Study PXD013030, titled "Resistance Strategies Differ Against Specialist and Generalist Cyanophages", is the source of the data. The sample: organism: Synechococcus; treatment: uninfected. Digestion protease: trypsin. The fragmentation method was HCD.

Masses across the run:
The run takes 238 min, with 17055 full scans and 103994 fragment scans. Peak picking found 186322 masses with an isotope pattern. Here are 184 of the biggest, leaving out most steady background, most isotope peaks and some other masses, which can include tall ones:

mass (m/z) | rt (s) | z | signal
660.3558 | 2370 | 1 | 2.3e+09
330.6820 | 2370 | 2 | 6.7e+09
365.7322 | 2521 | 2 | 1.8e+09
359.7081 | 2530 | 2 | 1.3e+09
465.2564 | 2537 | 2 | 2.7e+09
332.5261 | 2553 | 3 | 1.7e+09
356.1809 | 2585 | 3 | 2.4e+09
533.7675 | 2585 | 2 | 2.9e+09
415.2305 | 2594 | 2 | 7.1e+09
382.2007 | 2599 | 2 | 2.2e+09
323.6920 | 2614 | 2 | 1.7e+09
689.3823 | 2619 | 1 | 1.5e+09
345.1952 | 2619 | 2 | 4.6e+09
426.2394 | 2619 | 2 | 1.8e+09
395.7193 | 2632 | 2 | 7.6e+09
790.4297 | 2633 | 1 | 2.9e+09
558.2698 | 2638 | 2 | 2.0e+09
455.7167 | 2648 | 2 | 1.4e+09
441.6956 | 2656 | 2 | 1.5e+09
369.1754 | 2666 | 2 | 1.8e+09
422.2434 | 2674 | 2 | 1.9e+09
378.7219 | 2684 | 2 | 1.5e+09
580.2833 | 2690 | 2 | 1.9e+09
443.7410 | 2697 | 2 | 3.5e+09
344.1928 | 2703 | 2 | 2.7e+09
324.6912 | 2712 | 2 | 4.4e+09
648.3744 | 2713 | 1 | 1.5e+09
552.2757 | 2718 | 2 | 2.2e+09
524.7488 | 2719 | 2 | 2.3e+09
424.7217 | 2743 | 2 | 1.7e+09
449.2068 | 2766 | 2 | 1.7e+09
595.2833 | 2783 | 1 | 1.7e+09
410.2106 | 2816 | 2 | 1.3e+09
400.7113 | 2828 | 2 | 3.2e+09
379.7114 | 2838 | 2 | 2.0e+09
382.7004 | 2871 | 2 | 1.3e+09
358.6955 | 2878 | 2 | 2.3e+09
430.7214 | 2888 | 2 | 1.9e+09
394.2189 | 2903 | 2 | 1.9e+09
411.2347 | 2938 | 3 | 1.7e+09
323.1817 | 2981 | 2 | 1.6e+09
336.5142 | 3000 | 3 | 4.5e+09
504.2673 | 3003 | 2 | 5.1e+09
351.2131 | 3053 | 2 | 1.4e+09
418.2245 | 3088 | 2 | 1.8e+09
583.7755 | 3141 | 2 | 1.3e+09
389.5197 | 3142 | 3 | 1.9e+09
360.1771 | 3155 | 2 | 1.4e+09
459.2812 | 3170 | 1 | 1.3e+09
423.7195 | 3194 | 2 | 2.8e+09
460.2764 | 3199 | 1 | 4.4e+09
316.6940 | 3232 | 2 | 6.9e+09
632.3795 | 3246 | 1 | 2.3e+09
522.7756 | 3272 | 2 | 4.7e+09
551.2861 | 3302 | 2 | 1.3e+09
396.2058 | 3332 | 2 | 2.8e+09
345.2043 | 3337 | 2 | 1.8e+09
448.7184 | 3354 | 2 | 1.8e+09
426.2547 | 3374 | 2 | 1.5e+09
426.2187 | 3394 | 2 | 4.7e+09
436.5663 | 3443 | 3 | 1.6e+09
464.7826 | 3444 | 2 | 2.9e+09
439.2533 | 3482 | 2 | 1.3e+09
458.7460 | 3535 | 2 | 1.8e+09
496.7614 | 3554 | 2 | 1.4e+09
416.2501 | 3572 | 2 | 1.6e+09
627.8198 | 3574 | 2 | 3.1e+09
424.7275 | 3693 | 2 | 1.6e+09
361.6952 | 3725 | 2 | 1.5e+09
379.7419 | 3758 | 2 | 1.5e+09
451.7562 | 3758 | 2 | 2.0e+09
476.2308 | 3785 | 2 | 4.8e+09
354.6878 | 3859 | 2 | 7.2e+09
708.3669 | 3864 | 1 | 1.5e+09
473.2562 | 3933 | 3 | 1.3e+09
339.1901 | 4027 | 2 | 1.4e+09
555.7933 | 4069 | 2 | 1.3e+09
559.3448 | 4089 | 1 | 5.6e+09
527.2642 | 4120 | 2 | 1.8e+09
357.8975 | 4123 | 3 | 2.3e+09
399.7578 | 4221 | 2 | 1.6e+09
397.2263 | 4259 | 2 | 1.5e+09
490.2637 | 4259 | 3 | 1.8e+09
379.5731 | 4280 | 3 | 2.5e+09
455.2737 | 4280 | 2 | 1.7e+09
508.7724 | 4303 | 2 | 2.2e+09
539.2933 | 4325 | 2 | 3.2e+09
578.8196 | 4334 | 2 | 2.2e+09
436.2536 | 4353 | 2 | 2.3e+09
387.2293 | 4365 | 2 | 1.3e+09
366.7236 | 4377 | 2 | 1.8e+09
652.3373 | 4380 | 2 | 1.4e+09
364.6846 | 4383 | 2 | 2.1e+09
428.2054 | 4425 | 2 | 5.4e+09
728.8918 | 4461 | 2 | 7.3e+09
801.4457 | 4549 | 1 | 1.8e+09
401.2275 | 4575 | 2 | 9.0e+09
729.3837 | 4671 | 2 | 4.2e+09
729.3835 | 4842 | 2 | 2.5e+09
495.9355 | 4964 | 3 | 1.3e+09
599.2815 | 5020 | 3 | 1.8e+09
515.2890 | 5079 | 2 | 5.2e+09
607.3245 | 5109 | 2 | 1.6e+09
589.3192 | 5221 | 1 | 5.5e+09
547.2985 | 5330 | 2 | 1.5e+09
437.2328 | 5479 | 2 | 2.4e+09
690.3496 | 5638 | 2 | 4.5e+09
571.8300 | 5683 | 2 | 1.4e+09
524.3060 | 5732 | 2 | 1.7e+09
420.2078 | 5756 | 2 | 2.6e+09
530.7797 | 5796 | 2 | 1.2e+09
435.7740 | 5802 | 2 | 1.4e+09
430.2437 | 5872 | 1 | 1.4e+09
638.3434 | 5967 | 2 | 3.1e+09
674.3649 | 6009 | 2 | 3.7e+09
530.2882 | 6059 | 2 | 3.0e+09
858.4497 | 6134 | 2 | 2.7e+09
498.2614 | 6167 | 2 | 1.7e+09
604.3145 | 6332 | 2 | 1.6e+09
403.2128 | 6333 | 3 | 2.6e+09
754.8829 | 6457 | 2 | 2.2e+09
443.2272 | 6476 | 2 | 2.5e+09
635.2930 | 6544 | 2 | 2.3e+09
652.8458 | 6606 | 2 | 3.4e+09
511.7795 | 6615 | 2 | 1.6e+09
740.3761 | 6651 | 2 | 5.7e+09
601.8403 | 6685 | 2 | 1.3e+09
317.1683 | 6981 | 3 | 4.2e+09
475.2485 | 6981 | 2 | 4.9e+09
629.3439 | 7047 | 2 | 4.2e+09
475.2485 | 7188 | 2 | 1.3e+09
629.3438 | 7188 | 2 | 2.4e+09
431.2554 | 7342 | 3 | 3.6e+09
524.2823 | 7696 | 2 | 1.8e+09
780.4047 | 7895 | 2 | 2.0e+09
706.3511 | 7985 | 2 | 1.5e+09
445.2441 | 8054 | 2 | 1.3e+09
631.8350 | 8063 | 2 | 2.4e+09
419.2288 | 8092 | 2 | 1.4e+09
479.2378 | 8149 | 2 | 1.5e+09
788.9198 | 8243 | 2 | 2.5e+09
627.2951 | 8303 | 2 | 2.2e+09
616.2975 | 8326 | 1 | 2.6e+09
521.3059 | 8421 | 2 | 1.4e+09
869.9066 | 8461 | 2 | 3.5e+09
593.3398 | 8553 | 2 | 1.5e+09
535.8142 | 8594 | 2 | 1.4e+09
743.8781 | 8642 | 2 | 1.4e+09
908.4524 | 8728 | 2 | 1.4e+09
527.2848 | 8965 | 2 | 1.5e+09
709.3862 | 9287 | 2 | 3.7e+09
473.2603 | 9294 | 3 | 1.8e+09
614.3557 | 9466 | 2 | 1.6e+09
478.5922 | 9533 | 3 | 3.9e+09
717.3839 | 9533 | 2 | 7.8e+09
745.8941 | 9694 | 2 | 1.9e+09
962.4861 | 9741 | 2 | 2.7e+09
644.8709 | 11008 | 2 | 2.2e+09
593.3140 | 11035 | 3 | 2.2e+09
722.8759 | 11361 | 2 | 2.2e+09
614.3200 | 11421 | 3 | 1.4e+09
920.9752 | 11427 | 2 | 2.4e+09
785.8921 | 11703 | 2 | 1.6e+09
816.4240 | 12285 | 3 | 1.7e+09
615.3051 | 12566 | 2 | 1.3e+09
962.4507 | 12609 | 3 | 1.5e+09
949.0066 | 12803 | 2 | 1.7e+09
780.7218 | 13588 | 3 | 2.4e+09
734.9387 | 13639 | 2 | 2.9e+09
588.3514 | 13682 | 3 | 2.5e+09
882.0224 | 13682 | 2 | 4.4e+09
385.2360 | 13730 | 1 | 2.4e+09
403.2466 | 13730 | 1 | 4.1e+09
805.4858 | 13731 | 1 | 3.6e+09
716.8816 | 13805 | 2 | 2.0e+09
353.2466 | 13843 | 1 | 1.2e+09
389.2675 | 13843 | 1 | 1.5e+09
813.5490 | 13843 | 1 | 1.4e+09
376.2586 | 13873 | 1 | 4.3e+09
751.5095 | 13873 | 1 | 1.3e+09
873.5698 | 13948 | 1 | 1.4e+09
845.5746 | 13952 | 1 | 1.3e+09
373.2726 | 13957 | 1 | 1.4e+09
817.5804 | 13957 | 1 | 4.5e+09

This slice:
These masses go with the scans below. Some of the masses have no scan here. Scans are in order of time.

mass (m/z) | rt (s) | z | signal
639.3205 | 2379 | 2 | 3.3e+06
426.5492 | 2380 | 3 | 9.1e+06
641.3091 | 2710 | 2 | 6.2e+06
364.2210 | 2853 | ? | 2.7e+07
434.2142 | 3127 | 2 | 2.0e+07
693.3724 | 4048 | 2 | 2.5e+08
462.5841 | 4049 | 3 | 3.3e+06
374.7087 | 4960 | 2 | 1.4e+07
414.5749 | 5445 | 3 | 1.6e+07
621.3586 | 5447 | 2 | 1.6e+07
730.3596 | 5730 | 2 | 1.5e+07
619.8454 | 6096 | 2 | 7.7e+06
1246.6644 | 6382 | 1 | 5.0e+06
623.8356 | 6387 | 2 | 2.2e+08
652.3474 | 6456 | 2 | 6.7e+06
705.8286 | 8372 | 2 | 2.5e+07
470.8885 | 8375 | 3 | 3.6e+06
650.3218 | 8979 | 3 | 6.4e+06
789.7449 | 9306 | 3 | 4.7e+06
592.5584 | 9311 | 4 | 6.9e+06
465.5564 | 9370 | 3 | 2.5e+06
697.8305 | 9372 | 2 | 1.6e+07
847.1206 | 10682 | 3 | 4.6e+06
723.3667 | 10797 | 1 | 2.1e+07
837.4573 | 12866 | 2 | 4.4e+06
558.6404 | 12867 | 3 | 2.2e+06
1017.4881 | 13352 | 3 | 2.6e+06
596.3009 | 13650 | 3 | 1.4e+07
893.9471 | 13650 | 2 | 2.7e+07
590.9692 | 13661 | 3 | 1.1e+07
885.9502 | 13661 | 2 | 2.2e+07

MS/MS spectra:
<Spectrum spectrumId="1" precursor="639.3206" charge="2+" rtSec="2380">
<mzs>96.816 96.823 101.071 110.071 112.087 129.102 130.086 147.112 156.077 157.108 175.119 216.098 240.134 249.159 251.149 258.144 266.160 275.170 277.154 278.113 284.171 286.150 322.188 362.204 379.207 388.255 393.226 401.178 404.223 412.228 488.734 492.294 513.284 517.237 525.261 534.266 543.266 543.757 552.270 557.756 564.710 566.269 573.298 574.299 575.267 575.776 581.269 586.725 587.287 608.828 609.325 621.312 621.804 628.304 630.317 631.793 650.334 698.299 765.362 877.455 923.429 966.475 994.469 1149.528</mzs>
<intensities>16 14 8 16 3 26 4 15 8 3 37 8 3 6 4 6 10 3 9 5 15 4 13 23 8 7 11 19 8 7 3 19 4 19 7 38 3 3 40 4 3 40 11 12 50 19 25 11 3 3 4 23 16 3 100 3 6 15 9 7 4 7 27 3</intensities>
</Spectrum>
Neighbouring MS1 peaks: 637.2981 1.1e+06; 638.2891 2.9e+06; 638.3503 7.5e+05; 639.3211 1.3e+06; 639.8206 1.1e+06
Call: REDLNHTGAHK
ID confidence: secure, 99%
Fragment ions: 147.112 is y1 +K, 284.171 is y2 +H, 412.228 is y4 +GA, 650.334 is y6 +HT, 877.455 is y8 +LN, 286.150 is b2 +RE, 401.178 is b3 +D, 628.304 is b5 +LN, 765.362 is b6 +H, 923.429 is b8 +TG, 994.469 is b9 +A, 566.269 is b10^2 +H, 129.102 is y1-H2O, 130.086 is y1-NH3, 266.160 is y2-H2O, 552.270 is y10-H2O^2, 488.734 is b9-H2O^2, 557.756 is b10-NH3^2, 966.475 is a9, 630.317 is prec-H2O^2, 110.071 is H immonium, 112.087 is R-NH3 immonium

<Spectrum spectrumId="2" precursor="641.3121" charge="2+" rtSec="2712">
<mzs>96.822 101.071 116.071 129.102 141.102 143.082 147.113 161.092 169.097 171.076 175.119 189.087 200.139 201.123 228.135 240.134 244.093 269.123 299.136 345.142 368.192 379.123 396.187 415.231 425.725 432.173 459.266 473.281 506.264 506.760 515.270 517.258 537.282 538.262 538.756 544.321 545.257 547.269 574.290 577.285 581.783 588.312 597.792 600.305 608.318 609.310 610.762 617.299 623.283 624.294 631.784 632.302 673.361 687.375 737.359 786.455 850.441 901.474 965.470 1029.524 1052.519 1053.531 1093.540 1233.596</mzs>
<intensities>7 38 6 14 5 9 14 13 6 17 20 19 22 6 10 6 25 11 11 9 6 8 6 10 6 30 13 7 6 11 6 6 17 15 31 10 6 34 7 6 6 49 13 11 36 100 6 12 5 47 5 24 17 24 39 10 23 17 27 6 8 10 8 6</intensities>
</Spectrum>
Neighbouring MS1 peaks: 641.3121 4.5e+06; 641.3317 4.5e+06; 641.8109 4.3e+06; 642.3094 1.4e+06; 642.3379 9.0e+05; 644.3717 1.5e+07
Call: STQDLEASM[+15.9949]RK
ID confidence: probable, 90%
Fragment ions: 147.113 is y1 +K, 537.282 is y4 +SM[+15.9949]R, 608.318 is y5 +A, 737.359 is y6 +E, 850.441 is y7 +L, 425.725 is y7^2, 965.470 is y8 +D, 1093.540 is y9 +Q, 547.269 is y9^2, 597.792 is y10^2 +T, 189.087 is b2 +ST, 432.173 is b4 +QD, 545.257 is b5 +L, 129.102 is y1-H2O, 473.281 is y4-CH4SO, 544.321 is y5-CH4SO, 673.361 is y6-CH4SO, 901.474 is y8-CH4SO, 1029.524 is y9-CH4SO, 515.270 is y9-CH4SO^2, 538.262 is y9-H2O^2, 538.756 is y9-NH3^2, 171.076 is b2-H2O, 299.136 is b3-H2O, 161.092 is a2, 517.258 is a5, 609.310 is prec-CH4SO^2, 632.302 is prec-H2O^2, 345.142 is int TQD, 101.071 is Q immonium

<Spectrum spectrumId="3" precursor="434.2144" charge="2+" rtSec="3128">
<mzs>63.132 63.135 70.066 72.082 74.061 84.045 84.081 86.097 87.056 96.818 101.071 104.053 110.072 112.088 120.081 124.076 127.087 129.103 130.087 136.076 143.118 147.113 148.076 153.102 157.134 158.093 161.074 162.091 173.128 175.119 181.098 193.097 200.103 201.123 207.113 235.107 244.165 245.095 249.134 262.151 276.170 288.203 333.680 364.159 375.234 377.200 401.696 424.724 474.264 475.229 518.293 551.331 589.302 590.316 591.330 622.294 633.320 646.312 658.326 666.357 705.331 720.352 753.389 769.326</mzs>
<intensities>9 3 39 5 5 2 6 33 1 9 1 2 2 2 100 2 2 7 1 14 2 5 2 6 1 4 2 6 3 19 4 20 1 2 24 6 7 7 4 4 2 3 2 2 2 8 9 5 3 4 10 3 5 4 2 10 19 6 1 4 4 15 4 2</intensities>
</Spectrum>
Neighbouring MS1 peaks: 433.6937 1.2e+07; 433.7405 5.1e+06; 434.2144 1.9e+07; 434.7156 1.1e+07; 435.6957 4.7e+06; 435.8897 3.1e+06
Call: FSDGSNLK
ID confidence: secure, 99%
Fragment ions: 147.113 is y1 +K, 518.293 is y5, 633.320 is y6 +D, 720.352 is y7 +S, 235.107 is b2 +FS, 129.103 is y1-H2O, 130.087 is y1-NH3, 207.113 is a2, 84.081 is K-NH3 immonium, 86.097 is L/I immonium, 87.056 is N immonium, 120.081 is F immonium

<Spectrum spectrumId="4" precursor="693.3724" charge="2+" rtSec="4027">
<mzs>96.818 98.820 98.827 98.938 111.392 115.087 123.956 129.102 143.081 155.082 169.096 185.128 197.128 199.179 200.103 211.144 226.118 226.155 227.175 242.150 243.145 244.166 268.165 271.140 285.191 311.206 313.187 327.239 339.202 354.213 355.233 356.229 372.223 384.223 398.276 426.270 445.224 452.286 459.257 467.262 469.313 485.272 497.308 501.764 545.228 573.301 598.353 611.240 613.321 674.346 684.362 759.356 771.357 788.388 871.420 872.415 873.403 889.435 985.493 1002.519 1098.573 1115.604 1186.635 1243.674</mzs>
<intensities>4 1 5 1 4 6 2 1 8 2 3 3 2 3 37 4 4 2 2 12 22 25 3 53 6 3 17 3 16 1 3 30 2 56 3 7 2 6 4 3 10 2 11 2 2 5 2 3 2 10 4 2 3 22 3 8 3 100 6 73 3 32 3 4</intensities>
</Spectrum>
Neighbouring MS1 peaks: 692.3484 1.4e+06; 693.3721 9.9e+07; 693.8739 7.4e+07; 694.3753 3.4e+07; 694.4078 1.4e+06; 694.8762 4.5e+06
Call: AAGALITNTNSQPK
ID confidence: secure, 99%
Fragment ions: 244.166 is y2 +PK, 372.223 is y3 +Q, 459.257 is y4 +S, 573.301 is y5 +N, 674.346 is y6 +T, 788.388 is y7 +N, 889.435 is y8 +T, 445.224 is y8^2, 1002.519 is y9 +I, 501.764 is y9^2, 1115.604 is y10 +L, 1186.635 is y11 +A, 143.081 is b2 +AA, 200.103 is b3 +G, 271.140 is b4 +A, 384.223 is b5 +L, 497.308 is b6 +I, 598.353 is b7 +T, 129.102 is y1-H2O, 226.155 is y2-H2O, 354.213 is y3-H2O, 771.357 is y7-NH3, 871.420 is y8-H2O, 872.415 is y8-NH3, 985.493 is y9-NH3, 1098.573 is y10-NH3, 115.087 is a2, 243.145 is a4, 356.229 is a5, 469.313 is a6, 684.362 is prec-H2O^2, 185.128 is int AL, 199.179 is int LI-CO, 226.118 is int QP, 227.175 is int LI, 242.150 is int GAL, 313.187 is int AGAL, 355.233 is int GALI

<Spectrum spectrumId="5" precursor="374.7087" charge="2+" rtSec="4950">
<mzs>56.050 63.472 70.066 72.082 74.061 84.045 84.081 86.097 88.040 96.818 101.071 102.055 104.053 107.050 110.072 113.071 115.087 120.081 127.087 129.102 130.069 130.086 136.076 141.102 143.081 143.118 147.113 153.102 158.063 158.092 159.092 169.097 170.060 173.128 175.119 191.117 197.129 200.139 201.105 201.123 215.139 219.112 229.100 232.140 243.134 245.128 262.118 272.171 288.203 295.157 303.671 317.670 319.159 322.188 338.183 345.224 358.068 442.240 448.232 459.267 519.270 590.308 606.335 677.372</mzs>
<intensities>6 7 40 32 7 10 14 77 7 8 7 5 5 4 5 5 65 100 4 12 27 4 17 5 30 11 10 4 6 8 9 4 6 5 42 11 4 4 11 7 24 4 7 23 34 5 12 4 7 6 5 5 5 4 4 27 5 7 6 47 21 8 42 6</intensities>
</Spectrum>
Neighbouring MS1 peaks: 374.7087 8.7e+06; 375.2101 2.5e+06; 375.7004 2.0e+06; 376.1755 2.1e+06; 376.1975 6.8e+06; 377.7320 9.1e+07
Call: AAFNIGR
ID confidence: secure, 99%
Fragment ions: 175.119 is y1 +R, 232.140 is y2 +G, 345.224 is y3 +I, 459.267 is y4 +N, 606.335 is y5 +F, 303.671 is y5^2, 677.372 is y6 +A, 143.081 is b2 +AA, 158.092 is y1-NH3, 442.240 is y4-NH3, 295.157 is y5-NH3^2, 115.087 is a2, 191.117 is int AF-CO, 219.112 is int AF, 262.118 is int FN, 86.097 is L/I immonium, 120.081 is F immonium

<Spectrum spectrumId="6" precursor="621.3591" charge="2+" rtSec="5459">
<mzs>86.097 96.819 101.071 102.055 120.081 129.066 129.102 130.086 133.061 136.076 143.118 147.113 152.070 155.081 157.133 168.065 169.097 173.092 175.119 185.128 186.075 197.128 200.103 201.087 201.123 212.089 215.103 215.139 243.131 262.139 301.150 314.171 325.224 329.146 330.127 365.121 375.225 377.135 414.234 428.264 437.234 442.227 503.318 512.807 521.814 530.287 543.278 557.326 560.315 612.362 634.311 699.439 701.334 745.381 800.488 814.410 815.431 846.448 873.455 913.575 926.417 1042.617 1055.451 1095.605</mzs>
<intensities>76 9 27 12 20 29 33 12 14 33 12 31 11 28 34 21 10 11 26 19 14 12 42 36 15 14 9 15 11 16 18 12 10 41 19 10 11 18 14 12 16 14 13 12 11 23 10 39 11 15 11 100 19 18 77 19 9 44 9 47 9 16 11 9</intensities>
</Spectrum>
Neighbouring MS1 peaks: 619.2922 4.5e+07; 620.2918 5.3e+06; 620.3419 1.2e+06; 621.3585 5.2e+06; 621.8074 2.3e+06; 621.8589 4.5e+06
Call: GAAELTPVKLDK
ID confidence: secure, 99%
Fragment ions: 147.113 is y1 +K, 262.139 is y2 +D, 375.225 is y3 +L, 503.318 is y4 +K, 699.439 is y6 +PV, 800.488 is y7 +T, 913.575 is y8 +L, 1042.617 is y9 +E, 521.814 is y9^2, 557.326 is y10^2 +A, 129.066 is b2 +GA, 200.103 is b3 +A, 329.146 is b4 +E, 442.227 is b5 +L, 543.278 is b6 +T, 1095.605 is b11, 129.102 is y1-H2O, 130.086 is y1-NH3, 512.807 is y9-H2O^2, 101.071 is a2, 301.150 is a4, 414.234 is a5, 173.092 is int AE-CO, 197.128 is int PV, 201.087 is int AE, 215.139 is int LT, 314.171 is int AEL, 325.224 is int PVK, 86.097 is L/I immonium, 102.055 is E immonium

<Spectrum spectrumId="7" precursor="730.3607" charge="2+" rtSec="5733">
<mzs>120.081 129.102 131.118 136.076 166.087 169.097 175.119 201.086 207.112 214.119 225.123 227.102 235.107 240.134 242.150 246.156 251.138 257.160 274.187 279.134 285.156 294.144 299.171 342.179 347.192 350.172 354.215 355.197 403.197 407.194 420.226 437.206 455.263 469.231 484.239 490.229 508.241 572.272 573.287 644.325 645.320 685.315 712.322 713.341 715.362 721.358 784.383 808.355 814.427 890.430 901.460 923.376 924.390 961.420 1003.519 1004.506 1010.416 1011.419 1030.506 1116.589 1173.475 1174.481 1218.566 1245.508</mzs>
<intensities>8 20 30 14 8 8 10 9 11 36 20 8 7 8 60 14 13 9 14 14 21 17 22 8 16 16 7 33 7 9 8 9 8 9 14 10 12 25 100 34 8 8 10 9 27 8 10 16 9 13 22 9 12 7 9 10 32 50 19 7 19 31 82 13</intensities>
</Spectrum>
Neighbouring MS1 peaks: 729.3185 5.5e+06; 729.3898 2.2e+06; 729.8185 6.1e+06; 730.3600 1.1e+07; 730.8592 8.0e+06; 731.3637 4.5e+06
Call: LQGMESVAAPEKEA
ID confidence: secure, 99%
Fragment ions: 347.192 is y3 +KEA, 573.287 is y5 +PE, 644.325 is y6 +A, 715.362 is y7 +A, 814.427 is y8 +V, 901.460 is y9 +S, 1030.506 is y10 +E, 1218.566 is y12 +GM, 242.150 is b2 +LQ, 299.171 is b3 +G, 201.086 is y2-H2O, 572.272 is y11-H2O^2, 225.123 is b2-NH3, 721.358 is prec-H2O^2, 240.134 is int AAP, 355.197 is int PEK, 484.239 is int PEKE

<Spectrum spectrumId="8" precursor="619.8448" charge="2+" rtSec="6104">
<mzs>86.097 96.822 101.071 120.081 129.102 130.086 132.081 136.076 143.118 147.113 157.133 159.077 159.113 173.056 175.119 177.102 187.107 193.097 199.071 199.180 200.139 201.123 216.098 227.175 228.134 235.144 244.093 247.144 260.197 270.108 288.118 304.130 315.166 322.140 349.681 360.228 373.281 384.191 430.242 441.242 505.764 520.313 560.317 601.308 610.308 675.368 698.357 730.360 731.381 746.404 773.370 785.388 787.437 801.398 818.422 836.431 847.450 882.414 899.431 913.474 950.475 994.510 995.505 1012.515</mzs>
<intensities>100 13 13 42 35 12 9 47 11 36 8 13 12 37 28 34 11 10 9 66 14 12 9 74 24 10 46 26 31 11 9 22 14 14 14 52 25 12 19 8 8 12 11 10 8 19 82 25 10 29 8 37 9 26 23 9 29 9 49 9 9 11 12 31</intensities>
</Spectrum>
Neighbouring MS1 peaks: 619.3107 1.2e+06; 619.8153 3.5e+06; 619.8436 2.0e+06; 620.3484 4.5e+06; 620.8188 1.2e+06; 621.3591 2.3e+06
Call: LLLNSPGNPTGR
ID confidence: secure, 99%
Fragment ions: 175.119 is y1 +R, 430.242 is y4 +PTG, 601.308 is y6 +GN, 698.357 is y7 +P, 349.681 is y7^2, 785.388 is y8 +S, 899.431 is y9 +N, 1012.515 is y10 +L, 227.175 is b2 +LL, 384.191 is y8-H2O^2, 994.510 is y10-H2O, 199.180 is a2, 315.166 is int LNS, 86.097 is L/I immonium, 995.505 is y10-H2O isotope

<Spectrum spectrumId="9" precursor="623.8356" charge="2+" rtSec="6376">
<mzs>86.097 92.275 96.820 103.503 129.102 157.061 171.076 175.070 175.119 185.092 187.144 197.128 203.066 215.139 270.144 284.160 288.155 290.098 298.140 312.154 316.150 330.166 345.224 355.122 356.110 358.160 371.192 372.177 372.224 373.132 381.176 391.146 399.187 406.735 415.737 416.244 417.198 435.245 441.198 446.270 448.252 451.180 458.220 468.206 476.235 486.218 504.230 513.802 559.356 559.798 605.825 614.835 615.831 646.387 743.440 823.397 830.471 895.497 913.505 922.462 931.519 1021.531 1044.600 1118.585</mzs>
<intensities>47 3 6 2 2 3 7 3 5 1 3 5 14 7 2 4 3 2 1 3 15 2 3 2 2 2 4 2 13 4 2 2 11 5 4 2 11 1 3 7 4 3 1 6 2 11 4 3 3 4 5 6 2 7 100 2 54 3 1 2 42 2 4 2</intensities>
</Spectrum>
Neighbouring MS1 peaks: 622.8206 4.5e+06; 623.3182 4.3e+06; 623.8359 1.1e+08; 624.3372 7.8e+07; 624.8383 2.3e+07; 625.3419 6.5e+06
Call: SDLTSPSITAVR
ID confidence: secure, 99%
Fragment ions: 175.119 is y1 +R, 345.224 is y3 +AV, 446.270 is y4 +T, 559.356 is y5 +I, 646.387 is y6 +S, 743.440 is y7 +P, 372.224 is y7^2, 830.471 is y8 +S, 415.737 is y8^2, 931.519 is y9 +T, 1044.600 is y10 +L, 203.066 is b2 +SD, 316.150 is b3 +L, 417.198 is b4 +T, 504.230 is b5 +S, 406.735 is y8-H2O^2, 913.505 is y9-H2O, 513.802 is y10-H2O^2, 298.140 is b3-H2O, 399.187 is b4-H2O, 486.218 is b5-H2O, 175.070 is a2, 288.155 is a3, 476.235 is a5, 614.835 is prec-H2O^2, 185.092 is int SP, 187.144 is int LT-CO, 197.128 is int LT-H2O, 215.139 is int LT, 312.154 is int DLT-H2O, 330.166 is int DLT, 86.097 is L/I immonium

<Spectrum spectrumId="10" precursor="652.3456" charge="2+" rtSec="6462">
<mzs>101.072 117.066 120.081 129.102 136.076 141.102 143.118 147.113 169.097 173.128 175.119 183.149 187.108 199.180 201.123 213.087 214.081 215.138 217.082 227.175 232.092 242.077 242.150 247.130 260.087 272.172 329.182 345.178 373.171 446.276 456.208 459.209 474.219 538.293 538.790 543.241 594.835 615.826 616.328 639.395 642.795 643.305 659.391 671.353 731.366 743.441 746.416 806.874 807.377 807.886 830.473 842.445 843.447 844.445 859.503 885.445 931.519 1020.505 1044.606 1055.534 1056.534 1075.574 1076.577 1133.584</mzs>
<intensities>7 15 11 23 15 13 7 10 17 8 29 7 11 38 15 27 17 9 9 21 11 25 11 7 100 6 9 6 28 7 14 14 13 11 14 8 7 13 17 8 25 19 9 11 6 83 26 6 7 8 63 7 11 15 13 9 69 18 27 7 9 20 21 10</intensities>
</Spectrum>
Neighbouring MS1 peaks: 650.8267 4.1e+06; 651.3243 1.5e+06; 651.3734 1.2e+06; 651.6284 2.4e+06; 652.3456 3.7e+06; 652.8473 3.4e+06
Relative to scan 9, this peptide measures about 57.02 Da heavier. The peaks in common include scan 9's y1, y4, y7, y8, y9 and y10. Moved by the same mass: scan 9's b2 to 260.087, b3 to 373.171, b4 to 474.219.
Call: [+57.0215]-SDLTSPSITAVR
ID confidence: favoured, 65%
Other possibilities: SD[+57.0215]LTSPSITAVR, outside chance, 5%; none of these, outside chance, 30%
Fragment ions (best match): 175.119 is y1 +R, 446.276 is y4 +TAV, 743.441 is y7 +PSI, 830.473 is y8 +S, 931.519 is y9 +T, 1044.606 is y10 +L, 260.087 is b2 +[+57.0215]-SD, 373.171 is b3 +L, 474.219 is b4 +T, 242.077 is b2-H2O, 456.208 is b4-H2O, 543.241 is b5-H2O, 117.066 is a1, 232.092 is a2, 345.178 is a3, 173.128 is int SI-CO, 201.123 is int SI, 215.138 is int LT

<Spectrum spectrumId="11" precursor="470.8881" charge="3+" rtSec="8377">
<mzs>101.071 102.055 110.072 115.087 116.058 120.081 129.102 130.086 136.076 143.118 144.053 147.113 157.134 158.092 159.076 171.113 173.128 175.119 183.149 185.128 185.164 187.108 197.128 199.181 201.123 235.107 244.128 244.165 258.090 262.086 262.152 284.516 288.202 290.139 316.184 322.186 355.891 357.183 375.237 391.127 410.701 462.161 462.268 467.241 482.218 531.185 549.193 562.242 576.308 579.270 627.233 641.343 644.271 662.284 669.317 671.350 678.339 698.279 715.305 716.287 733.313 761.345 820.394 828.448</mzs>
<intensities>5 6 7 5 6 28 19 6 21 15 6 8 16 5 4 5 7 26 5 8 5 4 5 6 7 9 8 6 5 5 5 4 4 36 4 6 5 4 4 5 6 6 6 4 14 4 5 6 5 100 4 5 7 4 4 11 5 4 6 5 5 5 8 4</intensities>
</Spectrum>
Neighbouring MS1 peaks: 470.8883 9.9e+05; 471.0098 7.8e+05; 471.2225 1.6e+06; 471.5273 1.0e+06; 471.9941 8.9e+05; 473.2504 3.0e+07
Call: NM[+15.9949]EASLAVPC[+57.0215]FR
ID confidence: secure, 99%
Fragment ions: 175.119 is y1 +R, 322.186 is y2 +F, 482.218 is y3 +C[+57.0215], 579.270 is y4 +P, 290.139 is y4^2, 678.339 is y5 +V, 262.086 is b2 +NM[+15.9949], 391.127 is b3 +E, 462.161 is b4 +A, 549.193 is b5 +S, 662.284 is b6 +L, 733.313 is b7 +A, 158.092 is y1-NH3, 562.242 is y4-NH3, 531.185 is b5-H2O, 644.271 is b6-H2O, 669.317 is b7-CH4SO, 715.305 is b7-H2O, 716.287 is b7-NH3, 143.118 is int AV-CO, 157.134 is int LA-CO, 159.076 is int AS, 171.113 is int AV, 173.128 is int SL-CO, 185.128 is int LA, 197.128 is int VP, 201.123 is int SL, 258.090 is int PC[+57.0215], 102.055 is E immonium, 120.081 is F immonium

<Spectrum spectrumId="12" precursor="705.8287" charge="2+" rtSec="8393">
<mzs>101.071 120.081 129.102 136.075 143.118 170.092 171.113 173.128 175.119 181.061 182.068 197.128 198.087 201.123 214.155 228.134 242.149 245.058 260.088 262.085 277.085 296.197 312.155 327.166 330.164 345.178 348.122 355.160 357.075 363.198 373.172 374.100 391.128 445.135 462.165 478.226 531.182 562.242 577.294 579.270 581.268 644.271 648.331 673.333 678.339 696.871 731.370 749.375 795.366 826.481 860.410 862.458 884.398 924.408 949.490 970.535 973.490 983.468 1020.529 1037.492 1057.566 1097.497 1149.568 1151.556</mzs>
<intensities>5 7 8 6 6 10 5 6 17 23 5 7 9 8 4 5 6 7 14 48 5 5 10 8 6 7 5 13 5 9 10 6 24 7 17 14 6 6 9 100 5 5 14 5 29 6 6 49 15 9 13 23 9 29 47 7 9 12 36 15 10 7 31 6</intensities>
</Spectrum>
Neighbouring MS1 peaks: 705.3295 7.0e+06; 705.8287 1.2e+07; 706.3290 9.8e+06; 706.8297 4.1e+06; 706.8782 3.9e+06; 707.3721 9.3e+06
The same neutral mass as scan 11, at another charge and at about the same time. Recurring here: scan 11's b2, b3, b4, y1, y4 and y5.
Call: NM[+15.9949]EASLAVPC[+57.0215]FR
ID confidence: secure, 99%
Fragment ions: 175.119 is y1 +R, 579.270 is y4 +PC[+57.0215]F, 678.339 is y5 +V, 749.375 is y6 +A, 862.458 is y7 +L, 949.490 is y8 +S, 1020.529 is y9 +A, 1149.568 is y10 +E, 262.085 is b2 +NM[+15.9949], 391.128 is b3 +E, 462.165 is b4 +A, 562.242 is y4-NH3, 198.087 is b2-CH4SO, 245.058 is b2-NH3, 374.100 is b3-NH3, 445.135 is b4-NH3, 531.182 is b5-H2O, 644.271 is b6-H2O, 143.118 is int AV-CO, 171.113 is int AV, 173.128 is int SL-CO, 197.128 is int VP, 201.123 is int SL, 277.085 is int M[+15.9949]E, 348.122 is int M[+15.9949]EA, 120.081 is F immonium

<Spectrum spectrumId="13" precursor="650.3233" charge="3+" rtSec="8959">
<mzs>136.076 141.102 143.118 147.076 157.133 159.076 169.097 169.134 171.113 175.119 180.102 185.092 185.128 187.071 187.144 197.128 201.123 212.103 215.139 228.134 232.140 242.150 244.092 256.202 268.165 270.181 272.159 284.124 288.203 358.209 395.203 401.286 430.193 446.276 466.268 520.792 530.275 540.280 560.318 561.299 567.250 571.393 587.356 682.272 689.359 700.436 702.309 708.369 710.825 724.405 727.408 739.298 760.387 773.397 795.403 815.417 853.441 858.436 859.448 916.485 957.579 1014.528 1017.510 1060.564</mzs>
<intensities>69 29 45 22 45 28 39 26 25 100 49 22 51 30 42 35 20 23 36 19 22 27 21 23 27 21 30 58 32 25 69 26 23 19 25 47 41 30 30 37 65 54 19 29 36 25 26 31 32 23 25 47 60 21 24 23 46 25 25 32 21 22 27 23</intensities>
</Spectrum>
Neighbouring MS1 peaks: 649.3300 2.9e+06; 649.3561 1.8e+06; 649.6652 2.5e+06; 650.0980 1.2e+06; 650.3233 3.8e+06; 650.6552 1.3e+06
Call: APVLNLQTSGSHWQPADAG
ID confidence: uncertain, 60%
Other possibilities: none of these, uncertain, 40%
Fragment ions: 147.076 is y2 +AG, 430.193 is y5 +PAD, 169.097 is b2 +AP, 268.165 is b3 +V, 760.387 is b14^2, 244.092 is y3-H2O, 141.102 is a2

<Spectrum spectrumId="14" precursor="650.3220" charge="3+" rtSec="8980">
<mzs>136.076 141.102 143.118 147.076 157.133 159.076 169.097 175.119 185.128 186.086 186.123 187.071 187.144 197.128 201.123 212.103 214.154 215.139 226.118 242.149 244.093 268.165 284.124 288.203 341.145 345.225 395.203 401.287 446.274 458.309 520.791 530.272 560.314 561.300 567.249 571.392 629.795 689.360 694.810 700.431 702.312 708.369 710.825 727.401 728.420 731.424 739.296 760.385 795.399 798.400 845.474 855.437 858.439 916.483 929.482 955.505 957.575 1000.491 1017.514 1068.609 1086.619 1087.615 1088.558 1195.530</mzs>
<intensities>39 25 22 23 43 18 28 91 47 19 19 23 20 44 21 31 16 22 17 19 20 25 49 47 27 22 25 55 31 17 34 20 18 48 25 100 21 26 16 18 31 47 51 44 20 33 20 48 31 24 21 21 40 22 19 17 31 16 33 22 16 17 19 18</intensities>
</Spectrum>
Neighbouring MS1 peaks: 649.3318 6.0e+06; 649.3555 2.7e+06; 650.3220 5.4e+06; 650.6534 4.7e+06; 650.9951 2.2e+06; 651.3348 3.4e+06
Call: APVLNLQTSGSHWQPADAG
ID confidence: uncertain, 60%
Other possibilities: none of these, uncertain, 40%
Fragment ions: 147.076 is y2 +AG, 169.097 is b2 +AP, 268.165 is b3 +V, 760.385 is b14^2, 244.093 is y3-H2O, 1195.530 is y12-H2O, 141.102 is a2

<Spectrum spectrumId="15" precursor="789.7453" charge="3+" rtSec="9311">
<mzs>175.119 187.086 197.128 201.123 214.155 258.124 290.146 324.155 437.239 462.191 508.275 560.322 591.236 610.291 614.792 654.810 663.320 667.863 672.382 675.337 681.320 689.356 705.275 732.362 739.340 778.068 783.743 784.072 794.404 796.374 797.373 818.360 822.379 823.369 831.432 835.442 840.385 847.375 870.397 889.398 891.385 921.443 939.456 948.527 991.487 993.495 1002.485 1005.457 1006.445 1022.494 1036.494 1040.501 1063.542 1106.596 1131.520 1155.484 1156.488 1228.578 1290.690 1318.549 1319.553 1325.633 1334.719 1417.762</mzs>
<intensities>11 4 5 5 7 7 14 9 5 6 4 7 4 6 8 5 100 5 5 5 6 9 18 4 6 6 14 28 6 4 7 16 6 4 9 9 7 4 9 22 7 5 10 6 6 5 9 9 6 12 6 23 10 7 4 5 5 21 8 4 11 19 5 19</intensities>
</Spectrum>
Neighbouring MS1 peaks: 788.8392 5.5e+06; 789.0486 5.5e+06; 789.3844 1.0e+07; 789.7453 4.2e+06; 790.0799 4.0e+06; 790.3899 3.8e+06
Call: QLSTEVHTHPTLSEVVEVAYK
ID confidence: uncertain, 60%
Other possibilities: none of these, uncertain, 40%
Fragment ions: 1334.719 is y12, 667.863 is y12^2, 1063.542 is y19^2, 214.155 is a2, 783.743 is prec-H2O^3, 784.072 is prec-NH3^3

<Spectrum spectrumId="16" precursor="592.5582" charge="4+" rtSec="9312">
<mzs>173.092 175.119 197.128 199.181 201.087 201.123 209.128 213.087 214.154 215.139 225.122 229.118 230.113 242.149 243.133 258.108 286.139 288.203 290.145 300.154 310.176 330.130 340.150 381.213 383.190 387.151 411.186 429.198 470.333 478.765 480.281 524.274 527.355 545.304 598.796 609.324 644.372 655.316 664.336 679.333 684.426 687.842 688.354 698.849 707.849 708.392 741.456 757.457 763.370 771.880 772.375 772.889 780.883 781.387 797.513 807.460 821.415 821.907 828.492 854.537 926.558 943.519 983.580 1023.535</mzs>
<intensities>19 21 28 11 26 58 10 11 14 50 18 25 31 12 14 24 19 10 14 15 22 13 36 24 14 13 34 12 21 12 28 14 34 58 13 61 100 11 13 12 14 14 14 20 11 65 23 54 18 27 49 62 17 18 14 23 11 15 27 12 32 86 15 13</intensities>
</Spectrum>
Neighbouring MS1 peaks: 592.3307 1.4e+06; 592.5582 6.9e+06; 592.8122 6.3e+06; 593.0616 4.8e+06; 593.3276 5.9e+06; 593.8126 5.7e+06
Call: QLSTEVHTHPTLSEVVEVAYK
ID confidence: probable, 90%
Fragment ions: 310.176 is y2 +YK, 381.213 is y3 +A, 480.281 is y4 +V, 609.324 is y5 +E, 708.392 is y6 +V, 807.460 is y7 +V, 1023.535 is y9 +SE, 242.149 is b2 +QL, 780.883 is b14^2, 225.122 is b2-NH3, 664.336 is b12-NH3^2, 707.849 is b13-NH3^2, 771.880 is b14-H2O^2, 772.375 is b14-NH3^2, 821.415 is b15-H2O^2, 821.907 is b15-NH3^2, 214.154 is a2, 300.154 is int EVA, 781.387 is b14^2 isotope

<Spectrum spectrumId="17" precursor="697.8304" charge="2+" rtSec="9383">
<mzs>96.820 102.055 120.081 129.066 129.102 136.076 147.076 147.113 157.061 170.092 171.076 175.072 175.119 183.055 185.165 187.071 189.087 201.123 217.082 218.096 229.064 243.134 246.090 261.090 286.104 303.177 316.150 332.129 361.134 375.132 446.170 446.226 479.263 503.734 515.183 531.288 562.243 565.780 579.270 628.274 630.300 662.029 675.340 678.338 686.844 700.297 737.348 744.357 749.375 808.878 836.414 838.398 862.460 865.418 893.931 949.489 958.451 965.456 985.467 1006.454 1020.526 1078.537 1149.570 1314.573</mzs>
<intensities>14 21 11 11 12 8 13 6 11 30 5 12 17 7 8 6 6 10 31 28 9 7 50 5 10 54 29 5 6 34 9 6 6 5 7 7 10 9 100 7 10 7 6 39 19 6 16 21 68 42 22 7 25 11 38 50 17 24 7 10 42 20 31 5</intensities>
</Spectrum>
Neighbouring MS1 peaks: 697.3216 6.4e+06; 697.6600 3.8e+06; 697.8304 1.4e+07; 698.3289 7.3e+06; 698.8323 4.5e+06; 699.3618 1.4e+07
Relative to scan 11, the neutral mass is about 16.00 Da lighter. The peaks in common include that scan's y1, y4 and y5. Moved by the same mass: scan 11's b2 to 246.090, b3 to 375.132, b4 to 446.170.
Call: NMEASLAVPC[+57.0215]FR
ID confidence: secure, 99%
Fragment ions: 175.119 is y1 +R, 579.270 is y4 +PC[+57.0215]F, 678.338 is y5 +V, 749.375 is y6 +A, 862.460 is y7 +L, 949.489 is y8 +S, 1020.526 is y9 +A, 1149.570 is y10 +E, 246.090 is b2 +NM, 375.132 is b3 +E, 446.170 is b4 +A, 562.243 is y4-NH3, 229.064 is b2-NH3, 628.274 is b6-H2O, 700.297 is b7-NH3, 218.096 is a2, 201.123 is int SL, 261.090 is int ME, 332.129 is int MEA, 102.055 is E immonium, 120.081 is F immonium
Probable second peptide in the scan: TDVLEVEENFAK/2 at m/z 697.35, with 147.113 is y1, 217.082 is b2, 316.150 is b3, 479.263 is y4, 737.348 is y6, 836.414 is y7, 965.456 is y8, 1078.537 is y9

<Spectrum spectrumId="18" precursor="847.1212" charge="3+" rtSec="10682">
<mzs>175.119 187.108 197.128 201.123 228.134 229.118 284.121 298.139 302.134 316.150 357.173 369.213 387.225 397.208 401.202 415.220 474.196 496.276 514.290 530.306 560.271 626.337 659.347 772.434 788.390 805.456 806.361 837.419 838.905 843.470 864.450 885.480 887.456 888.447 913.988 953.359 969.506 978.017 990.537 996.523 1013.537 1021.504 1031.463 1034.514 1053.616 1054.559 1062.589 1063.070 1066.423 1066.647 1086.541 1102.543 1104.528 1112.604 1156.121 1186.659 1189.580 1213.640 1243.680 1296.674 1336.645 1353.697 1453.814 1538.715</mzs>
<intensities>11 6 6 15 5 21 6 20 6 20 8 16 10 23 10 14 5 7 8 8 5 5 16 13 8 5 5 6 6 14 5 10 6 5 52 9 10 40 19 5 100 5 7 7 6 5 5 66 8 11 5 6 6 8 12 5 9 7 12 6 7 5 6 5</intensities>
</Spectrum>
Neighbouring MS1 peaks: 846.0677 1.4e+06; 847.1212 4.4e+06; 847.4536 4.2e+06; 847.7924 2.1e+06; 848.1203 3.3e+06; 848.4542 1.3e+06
Call: LDSVVAQGC[+57.0215]RPIGPVFAIEQVQR
ID confidence: secure, 99%
Fragment ions: 175.119 is y1 +R, 530.306 is y4 +QVQ, 659.347 is y5 +E, 772.434 is y6 +I, 843.470 is y7 +A, 990.537 is y8 +F, 1186.659 is y10 +PV, 1243.680 is y11 +G, 1453.814 is y13 +PI, 805.456 is y14^2 +R, 885.480 is y15^2 +C[+57.0215], 913.988 is y16^2 +G, 978.017 is y17^2 +Q, 1013.537 is y18^2 +A, 1063.070 is y19^2 +V, 1112.604 is y20^2 +V, 1156.121 is y21^2 +S, 1213.640 is y22^2 +D, 229.118 is b2 +LD, 316.150 is b3 +S, 415.220 is b4 +V, 514.290 is b5 +V, 1086.541 is b10, 1296.674 is b12 +PI, 1353.697 is b13 +G, 969.506 is y17-NH3^2, 1054.559 is y19-NH3^2, 298.139 is b3-H2O, 397.208 is b4-H2O, 496.276 is b5-H2O, 996.523 is b19-H2O^2, 201.123 is a2, 387.225 is a4, 187.108 is int SV, 197.128 is int PV, 228.134 is int QV, 302.134 is int DSV, 401.202 is int DSVV

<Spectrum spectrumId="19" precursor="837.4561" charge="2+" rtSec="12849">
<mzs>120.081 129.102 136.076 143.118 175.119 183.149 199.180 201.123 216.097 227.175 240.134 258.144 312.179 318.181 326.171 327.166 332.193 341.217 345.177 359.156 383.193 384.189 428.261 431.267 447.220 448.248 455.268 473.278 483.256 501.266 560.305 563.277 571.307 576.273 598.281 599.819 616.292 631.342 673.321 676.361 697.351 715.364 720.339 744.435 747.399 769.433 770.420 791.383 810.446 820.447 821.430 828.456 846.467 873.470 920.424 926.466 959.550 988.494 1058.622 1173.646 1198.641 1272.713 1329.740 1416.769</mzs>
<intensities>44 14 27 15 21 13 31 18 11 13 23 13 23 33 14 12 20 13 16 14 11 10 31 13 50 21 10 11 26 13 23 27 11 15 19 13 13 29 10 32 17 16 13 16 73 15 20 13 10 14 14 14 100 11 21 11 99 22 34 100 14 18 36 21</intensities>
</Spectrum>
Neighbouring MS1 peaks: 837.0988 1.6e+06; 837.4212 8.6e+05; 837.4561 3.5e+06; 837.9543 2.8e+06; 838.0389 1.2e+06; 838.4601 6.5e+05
Call: GSLSGVDVIVAIDSVSR
ID confidence: secure, 99%
Fragment ions: 175.119 is y1 +R, 448.248 is y4 +SVS, 563.277 is y5 +D, 676.361 is y6 +I, 747.399 is y7 +A, 846.467 is y8 +V, 959.550 is y9 +I, 1058.622 is y10 +V, 1173.646 is y11 +D, 1272.713 is y12 +V, 1329.740 is y13 +G, 1416.769 is y14 +S, 258.144 is b3 +GSL, 345.177 is b4 +S, 501.266 is b6 +GV, 616.292 is b7 +D, 715.364 is b8 +V, 240.134 is b3-H2O, 327.166 is b4-H2O, 384.189 is b5-H2O, 483.256 is b6-H2O, 598.281 is b7-H2O, 697.351 is b8-H2O, 201.123 is int SL, 359.156 is int SGVD

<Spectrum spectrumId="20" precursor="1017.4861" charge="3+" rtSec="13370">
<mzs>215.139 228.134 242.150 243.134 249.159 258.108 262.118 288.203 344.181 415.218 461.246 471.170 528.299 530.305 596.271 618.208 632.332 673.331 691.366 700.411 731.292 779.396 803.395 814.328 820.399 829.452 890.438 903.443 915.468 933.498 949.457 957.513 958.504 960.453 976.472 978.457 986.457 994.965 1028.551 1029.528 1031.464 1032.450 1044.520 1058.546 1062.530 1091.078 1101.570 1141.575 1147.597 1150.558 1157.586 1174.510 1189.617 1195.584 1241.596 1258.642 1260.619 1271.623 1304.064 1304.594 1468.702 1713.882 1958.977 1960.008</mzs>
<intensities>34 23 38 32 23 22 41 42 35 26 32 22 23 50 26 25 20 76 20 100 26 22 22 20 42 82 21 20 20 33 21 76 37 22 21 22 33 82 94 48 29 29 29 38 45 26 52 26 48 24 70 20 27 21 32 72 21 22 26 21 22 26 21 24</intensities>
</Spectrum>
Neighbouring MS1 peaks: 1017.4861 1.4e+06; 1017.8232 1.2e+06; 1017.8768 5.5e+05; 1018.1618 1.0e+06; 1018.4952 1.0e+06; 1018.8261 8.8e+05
Call: ATLELYELEPDEEM[+15.9949]LTEAQEGLNQLR
ID confidence: secure, 99%
Fragment ions: 288.203 is y2 +LR, 530.305 is y4 +NQ, 700.411 is y6 +GL, 829.452 is y7 +E, 957.513 is y8 +Q, 1028.551 is y9 +A, 1157.586 is y10 +E, 1258.642 is y11 +T, 994.965 is y17^2, 415.218 is b4, 528.299 is b5 +L, 691.366 is b6 +Y, 820.399 is b7 +E, 933.498 is b8 +L, 1062.530 is b9 +E, 1241.596 is y11-NH3, 986.457 is y17-NH3^2, 1044.520 is b9-H2O, 1141.575 is b10-H2O, 215.139 is int TL, 228.134 is int LN, 242.150 is int QL, 243.134 is int LE, 258.108 is int QE, 344.181 is int TLE, 471.170 is int EPDE, 618.208 is int PDEEM[+15.9949], 731.292 is int PDEEM[+15.9949]L

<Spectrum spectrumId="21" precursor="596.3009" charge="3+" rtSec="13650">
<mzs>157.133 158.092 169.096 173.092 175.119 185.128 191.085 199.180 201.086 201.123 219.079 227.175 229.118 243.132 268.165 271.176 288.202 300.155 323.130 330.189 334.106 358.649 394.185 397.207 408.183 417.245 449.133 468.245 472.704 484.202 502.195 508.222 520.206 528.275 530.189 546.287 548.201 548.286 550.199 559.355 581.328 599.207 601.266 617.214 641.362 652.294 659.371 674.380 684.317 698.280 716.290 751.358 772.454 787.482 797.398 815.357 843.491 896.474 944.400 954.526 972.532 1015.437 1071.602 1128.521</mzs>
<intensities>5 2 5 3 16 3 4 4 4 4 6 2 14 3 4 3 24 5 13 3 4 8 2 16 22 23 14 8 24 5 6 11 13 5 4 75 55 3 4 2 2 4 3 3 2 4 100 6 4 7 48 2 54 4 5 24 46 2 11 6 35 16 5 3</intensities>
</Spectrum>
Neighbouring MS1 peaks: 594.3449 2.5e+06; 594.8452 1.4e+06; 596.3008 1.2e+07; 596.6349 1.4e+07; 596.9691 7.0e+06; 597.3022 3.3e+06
Call: M[+15.9949]ADDVPAVEALLEELR
ID confidence: secure, 99%
Fragment ions: 175.119 is y1 +R, 288.202 is y2 +L, 417.245 is y3 +E, 546.287 is y4 +E, 659.371 is y5 +L, 330.189 is y5^2, 772.454 is y6 +L, 843.491 is y7 +A, 972.532 is y8 +E, 1071.602 is y9 +V, 219.079 is b2 +M[+15.9949]A, 334.106 is b3 +D, 449.133 is b4 +D, 548.201 is b5 +V, 716.290 is b7 +PA, 815.357 is b8 +V, 944.400 is b9 +E, 1015.437 is b10 +A, 1128.521 is b11 +L, 158.092 is y1-NH3, 271.176 is y2-NH3, 528.275 is y4-H2O, 641.362 is y5-H2O, 954.526 is y8-H2O, 484.202 is b5-CH4SO, 530.189 is b5-H2O, 652.294 is b7-CH4SO, 698.280 is b7-H2O, 751.358 is b8-CH4SO, 191.085 is a2, 520.206 is a5, 157.133 is int AL-CO, 169.096 is int PA, 173.092 is int EA-CO, 185.128 is int AL, 199.180 is int LL-CO, 201.086 is int EA, 201.123 is int VE-CO, 227.175 is int LL, 229.118 is int VE, 243.132 is int LE, 268.165 is int VPA, 300.155 is int AVE, 397.207 is int PAVE, 468.245 is int PAVEA, 581.328 is int PAVEAL

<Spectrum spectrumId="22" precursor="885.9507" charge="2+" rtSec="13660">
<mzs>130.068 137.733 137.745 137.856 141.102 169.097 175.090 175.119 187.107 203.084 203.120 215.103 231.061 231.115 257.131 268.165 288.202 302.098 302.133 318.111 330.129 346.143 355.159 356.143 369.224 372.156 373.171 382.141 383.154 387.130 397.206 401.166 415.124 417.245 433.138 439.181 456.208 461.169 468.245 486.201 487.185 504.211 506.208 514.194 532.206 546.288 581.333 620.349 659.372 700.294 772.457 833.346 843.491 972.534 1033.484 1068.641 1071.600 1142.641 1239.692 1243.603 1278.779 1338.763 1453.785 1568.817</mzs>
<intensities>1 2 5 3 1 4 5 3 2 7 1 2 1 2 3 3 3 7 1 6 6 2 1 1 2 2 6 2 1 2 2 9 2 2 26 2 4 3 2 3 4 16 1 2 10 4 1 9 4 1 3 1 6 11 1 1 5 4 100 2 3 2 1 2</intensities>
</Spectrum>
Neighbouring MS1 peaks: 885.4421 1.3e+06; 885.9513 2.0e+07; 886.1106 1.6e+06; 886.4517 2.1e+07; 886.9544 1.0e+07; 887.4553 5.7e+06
Relative to scan 21, this peptide measures about 15.99 Da lighter. The peaks in common include that scan's y2, y3, y4, y5, y6, y7, y8 and y9. Moved by the same mass: that scan's b2 to 203.084, b3 to 318.111, b4 to 433.138, b5 to 532.206, b7 to 700.294.
Call: MADDVPAVEALLEELR
ID confidence: secure, 99%
Fragment ions: 175.119 is y1 +R, 288.202 is y2 +L, 417.245 is y3 +E, 546.288 is y4 +E, 659.372 is y5 +L, 772.457 is y6 +L, 843.491 is y7 +A, 972.534 is y8 +E, 1071.600 is y9 +V, 1142.641 is y10 +A, 1239.692 is y11 +P, 620.349 is y11^2, 1338.763 is y12 +V, 1453.785 is y13 +D, 1568.817 is y14 +D, 203.084 is b2 +MA, 318.111 is b3 +D, 433.138 is b4 +D, 532.206 is b5 +V, 700.294 is b7 +PA, 415.124 is b4-H2O, 514.194 is b5-H2O, 175.090 is a2, 504.211 is a5, 141.102 is int PA-CO, 169.097 is int PA, 187.107 is int DV-CO, 215.103 is int DV, 231.061 is int DD, 268.165 is int VPA, 302.098 is int ADD, 330.129 is int DDV, 397.206 is int PAVE, 401.166 is int ADDV, 468.245 is int PAVEA

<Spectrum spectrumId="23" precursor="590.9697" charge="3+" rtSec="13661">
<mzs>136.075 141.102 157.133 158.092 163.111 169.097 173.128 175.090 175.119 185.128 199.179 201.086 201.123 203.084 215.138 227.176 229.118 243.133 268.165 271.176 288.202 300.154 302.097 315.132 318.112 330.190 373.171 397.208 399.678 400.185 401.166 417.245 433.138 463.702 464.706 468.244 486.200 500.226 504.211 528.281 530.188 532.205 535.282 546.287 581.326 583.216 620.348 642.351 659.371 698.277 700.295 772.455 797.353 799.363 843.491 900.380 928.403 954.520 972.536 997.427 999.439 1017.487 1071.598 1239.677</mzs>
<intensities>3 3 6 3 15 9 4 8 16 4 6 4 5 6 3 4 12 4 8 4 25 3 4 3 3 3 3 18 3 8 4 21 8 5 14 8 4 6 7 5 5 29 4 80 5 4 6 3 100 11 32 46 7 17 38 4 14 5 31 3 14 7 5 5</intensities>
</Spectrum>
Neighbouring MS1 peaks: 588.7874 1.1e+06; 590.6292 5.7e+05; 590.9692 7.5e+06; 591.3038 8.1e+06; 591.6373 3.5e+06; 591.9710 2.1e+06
Same neutral mass as scan 22, at another charge and at about the same time. The peaks in common include scan 22's y3, y4, y5, y6, y7, y8, y9 and y11^2.
Call: MADDVPAVEALLEELR
ID confidence: secure, 99%
Fragment ions: 175.119 is y1 +R, 288.202 is y2 +L, 417.245 is y3 +E, 546.287 is y4 +E, 659.371 is y5 +L, 330.190 is y5^2, 772.455 is y6 +L, 843.491 is y7 +A, 972.536 is y8 +E, 1071.598 is y9 +V, 620.348 is y11^2 +PA, 203.084 is b2 +MA, 318.112 is b3 +D, 433.138 is b4 +D, 532.205 is b5 +V, 700.295 is b7 +PA, 799.363 is b8 +V, 928.403 is b9 +E, 999.439 is b10 +A, 158.092 is y1-NH3, 271.176 is y2-NH3, 528.281 is y4-H2O, 954.520 is y8-H2O, 175.090 is a2, 504.211 is a5, 141.102 is int PA-CO, 157.133 is int AL-CO, 169.097 is int PA, 185.128 is int AL, 199.179 is int LL-CO, 201.086 is int EA, 201.123 is int VE-CO, 215.138 is int LE-CO, 227.176 is int LL, 229.118 is int VE, 243.133 is int LE, 268.165 is int VPA, 300.154 is int AVE, 302.097 is int ADD, 397.208 is int PAVE, 401.166 is int ADDV, 468.244 is int PAVEA, 581.326 is int PAVEAL

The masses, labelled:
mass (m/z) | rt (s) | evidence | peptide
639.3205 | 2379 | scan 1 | REDLNHTGAHK
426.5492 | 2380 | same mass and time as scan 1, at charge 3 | REDLNHTGAHK
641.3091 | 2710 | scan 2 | STQDLEASM[+15.9949]RK
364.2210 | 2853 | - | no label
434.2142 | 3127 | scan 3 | FSDGSNLK
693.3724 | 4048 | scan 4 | AAGALITNTNSQPK
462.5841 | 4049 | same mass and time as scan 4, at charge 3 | AAGALITNTNSQPK
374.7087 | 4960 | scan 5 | AAFNIGR
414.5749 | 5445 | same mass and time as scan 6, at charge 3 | GAAELTPVKLDK
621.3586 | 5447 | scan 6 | GAAELTPVKLDK
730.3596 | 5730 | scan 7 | LQGMESVAAPEKEA
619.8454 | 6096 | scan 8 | LLLNSPGNPTGR
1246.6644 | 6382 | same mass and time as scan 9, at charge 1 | SDLTSPSITAVR
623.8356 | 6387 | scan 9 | SDLTSPSITAVR
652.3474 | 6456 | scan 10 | [+57.0215]-SDLTSPSITAVR (uncertain)
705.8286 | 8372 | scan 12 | NM[+15.9949]EASLAVPC[+57.0215]FR
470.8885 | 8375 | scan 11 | NM[+15.9949]EASLAVPC[+57.0215]FR
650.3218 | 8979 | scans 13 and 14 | APVLNLQTSGSHWQPADAG (uncertain)
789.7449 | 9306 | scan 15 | QLSTEVHTHPTLSEVVEVAYK (uncertain)
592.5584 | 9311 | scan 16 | QLSTEVHTHPTLSEVVEVAYK
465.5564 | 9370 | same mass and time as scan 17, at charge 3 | NMEASLAVPC[+57.0215]FR
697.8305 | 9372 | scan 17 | NMEASLAVPC[+57.0215]FR
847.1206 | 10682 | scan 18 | LDSVVAQGC[+57.0215]RPIGPVFAIEQVQR
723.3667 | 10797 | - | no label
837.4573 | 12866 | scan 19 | GSLSGVDVIVAIDSVSR
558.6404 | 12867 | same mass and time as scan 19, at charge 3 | GSLSGVDVIVAIDSVSR
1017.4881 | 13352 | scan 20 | ATLELYELEPDEEM[+15.9949]LTEAQEGLNQLR
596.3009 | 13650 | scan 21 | M[+15.9949]ADDVPAVEALLEELR
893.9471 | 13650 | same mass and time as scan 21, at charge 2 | M[+15.9949]ADDVPAVEALLEELR
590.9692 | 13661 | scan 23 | MADDVPAVEALLEELR
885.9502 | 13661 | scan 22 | MADDVPAVEALLEELR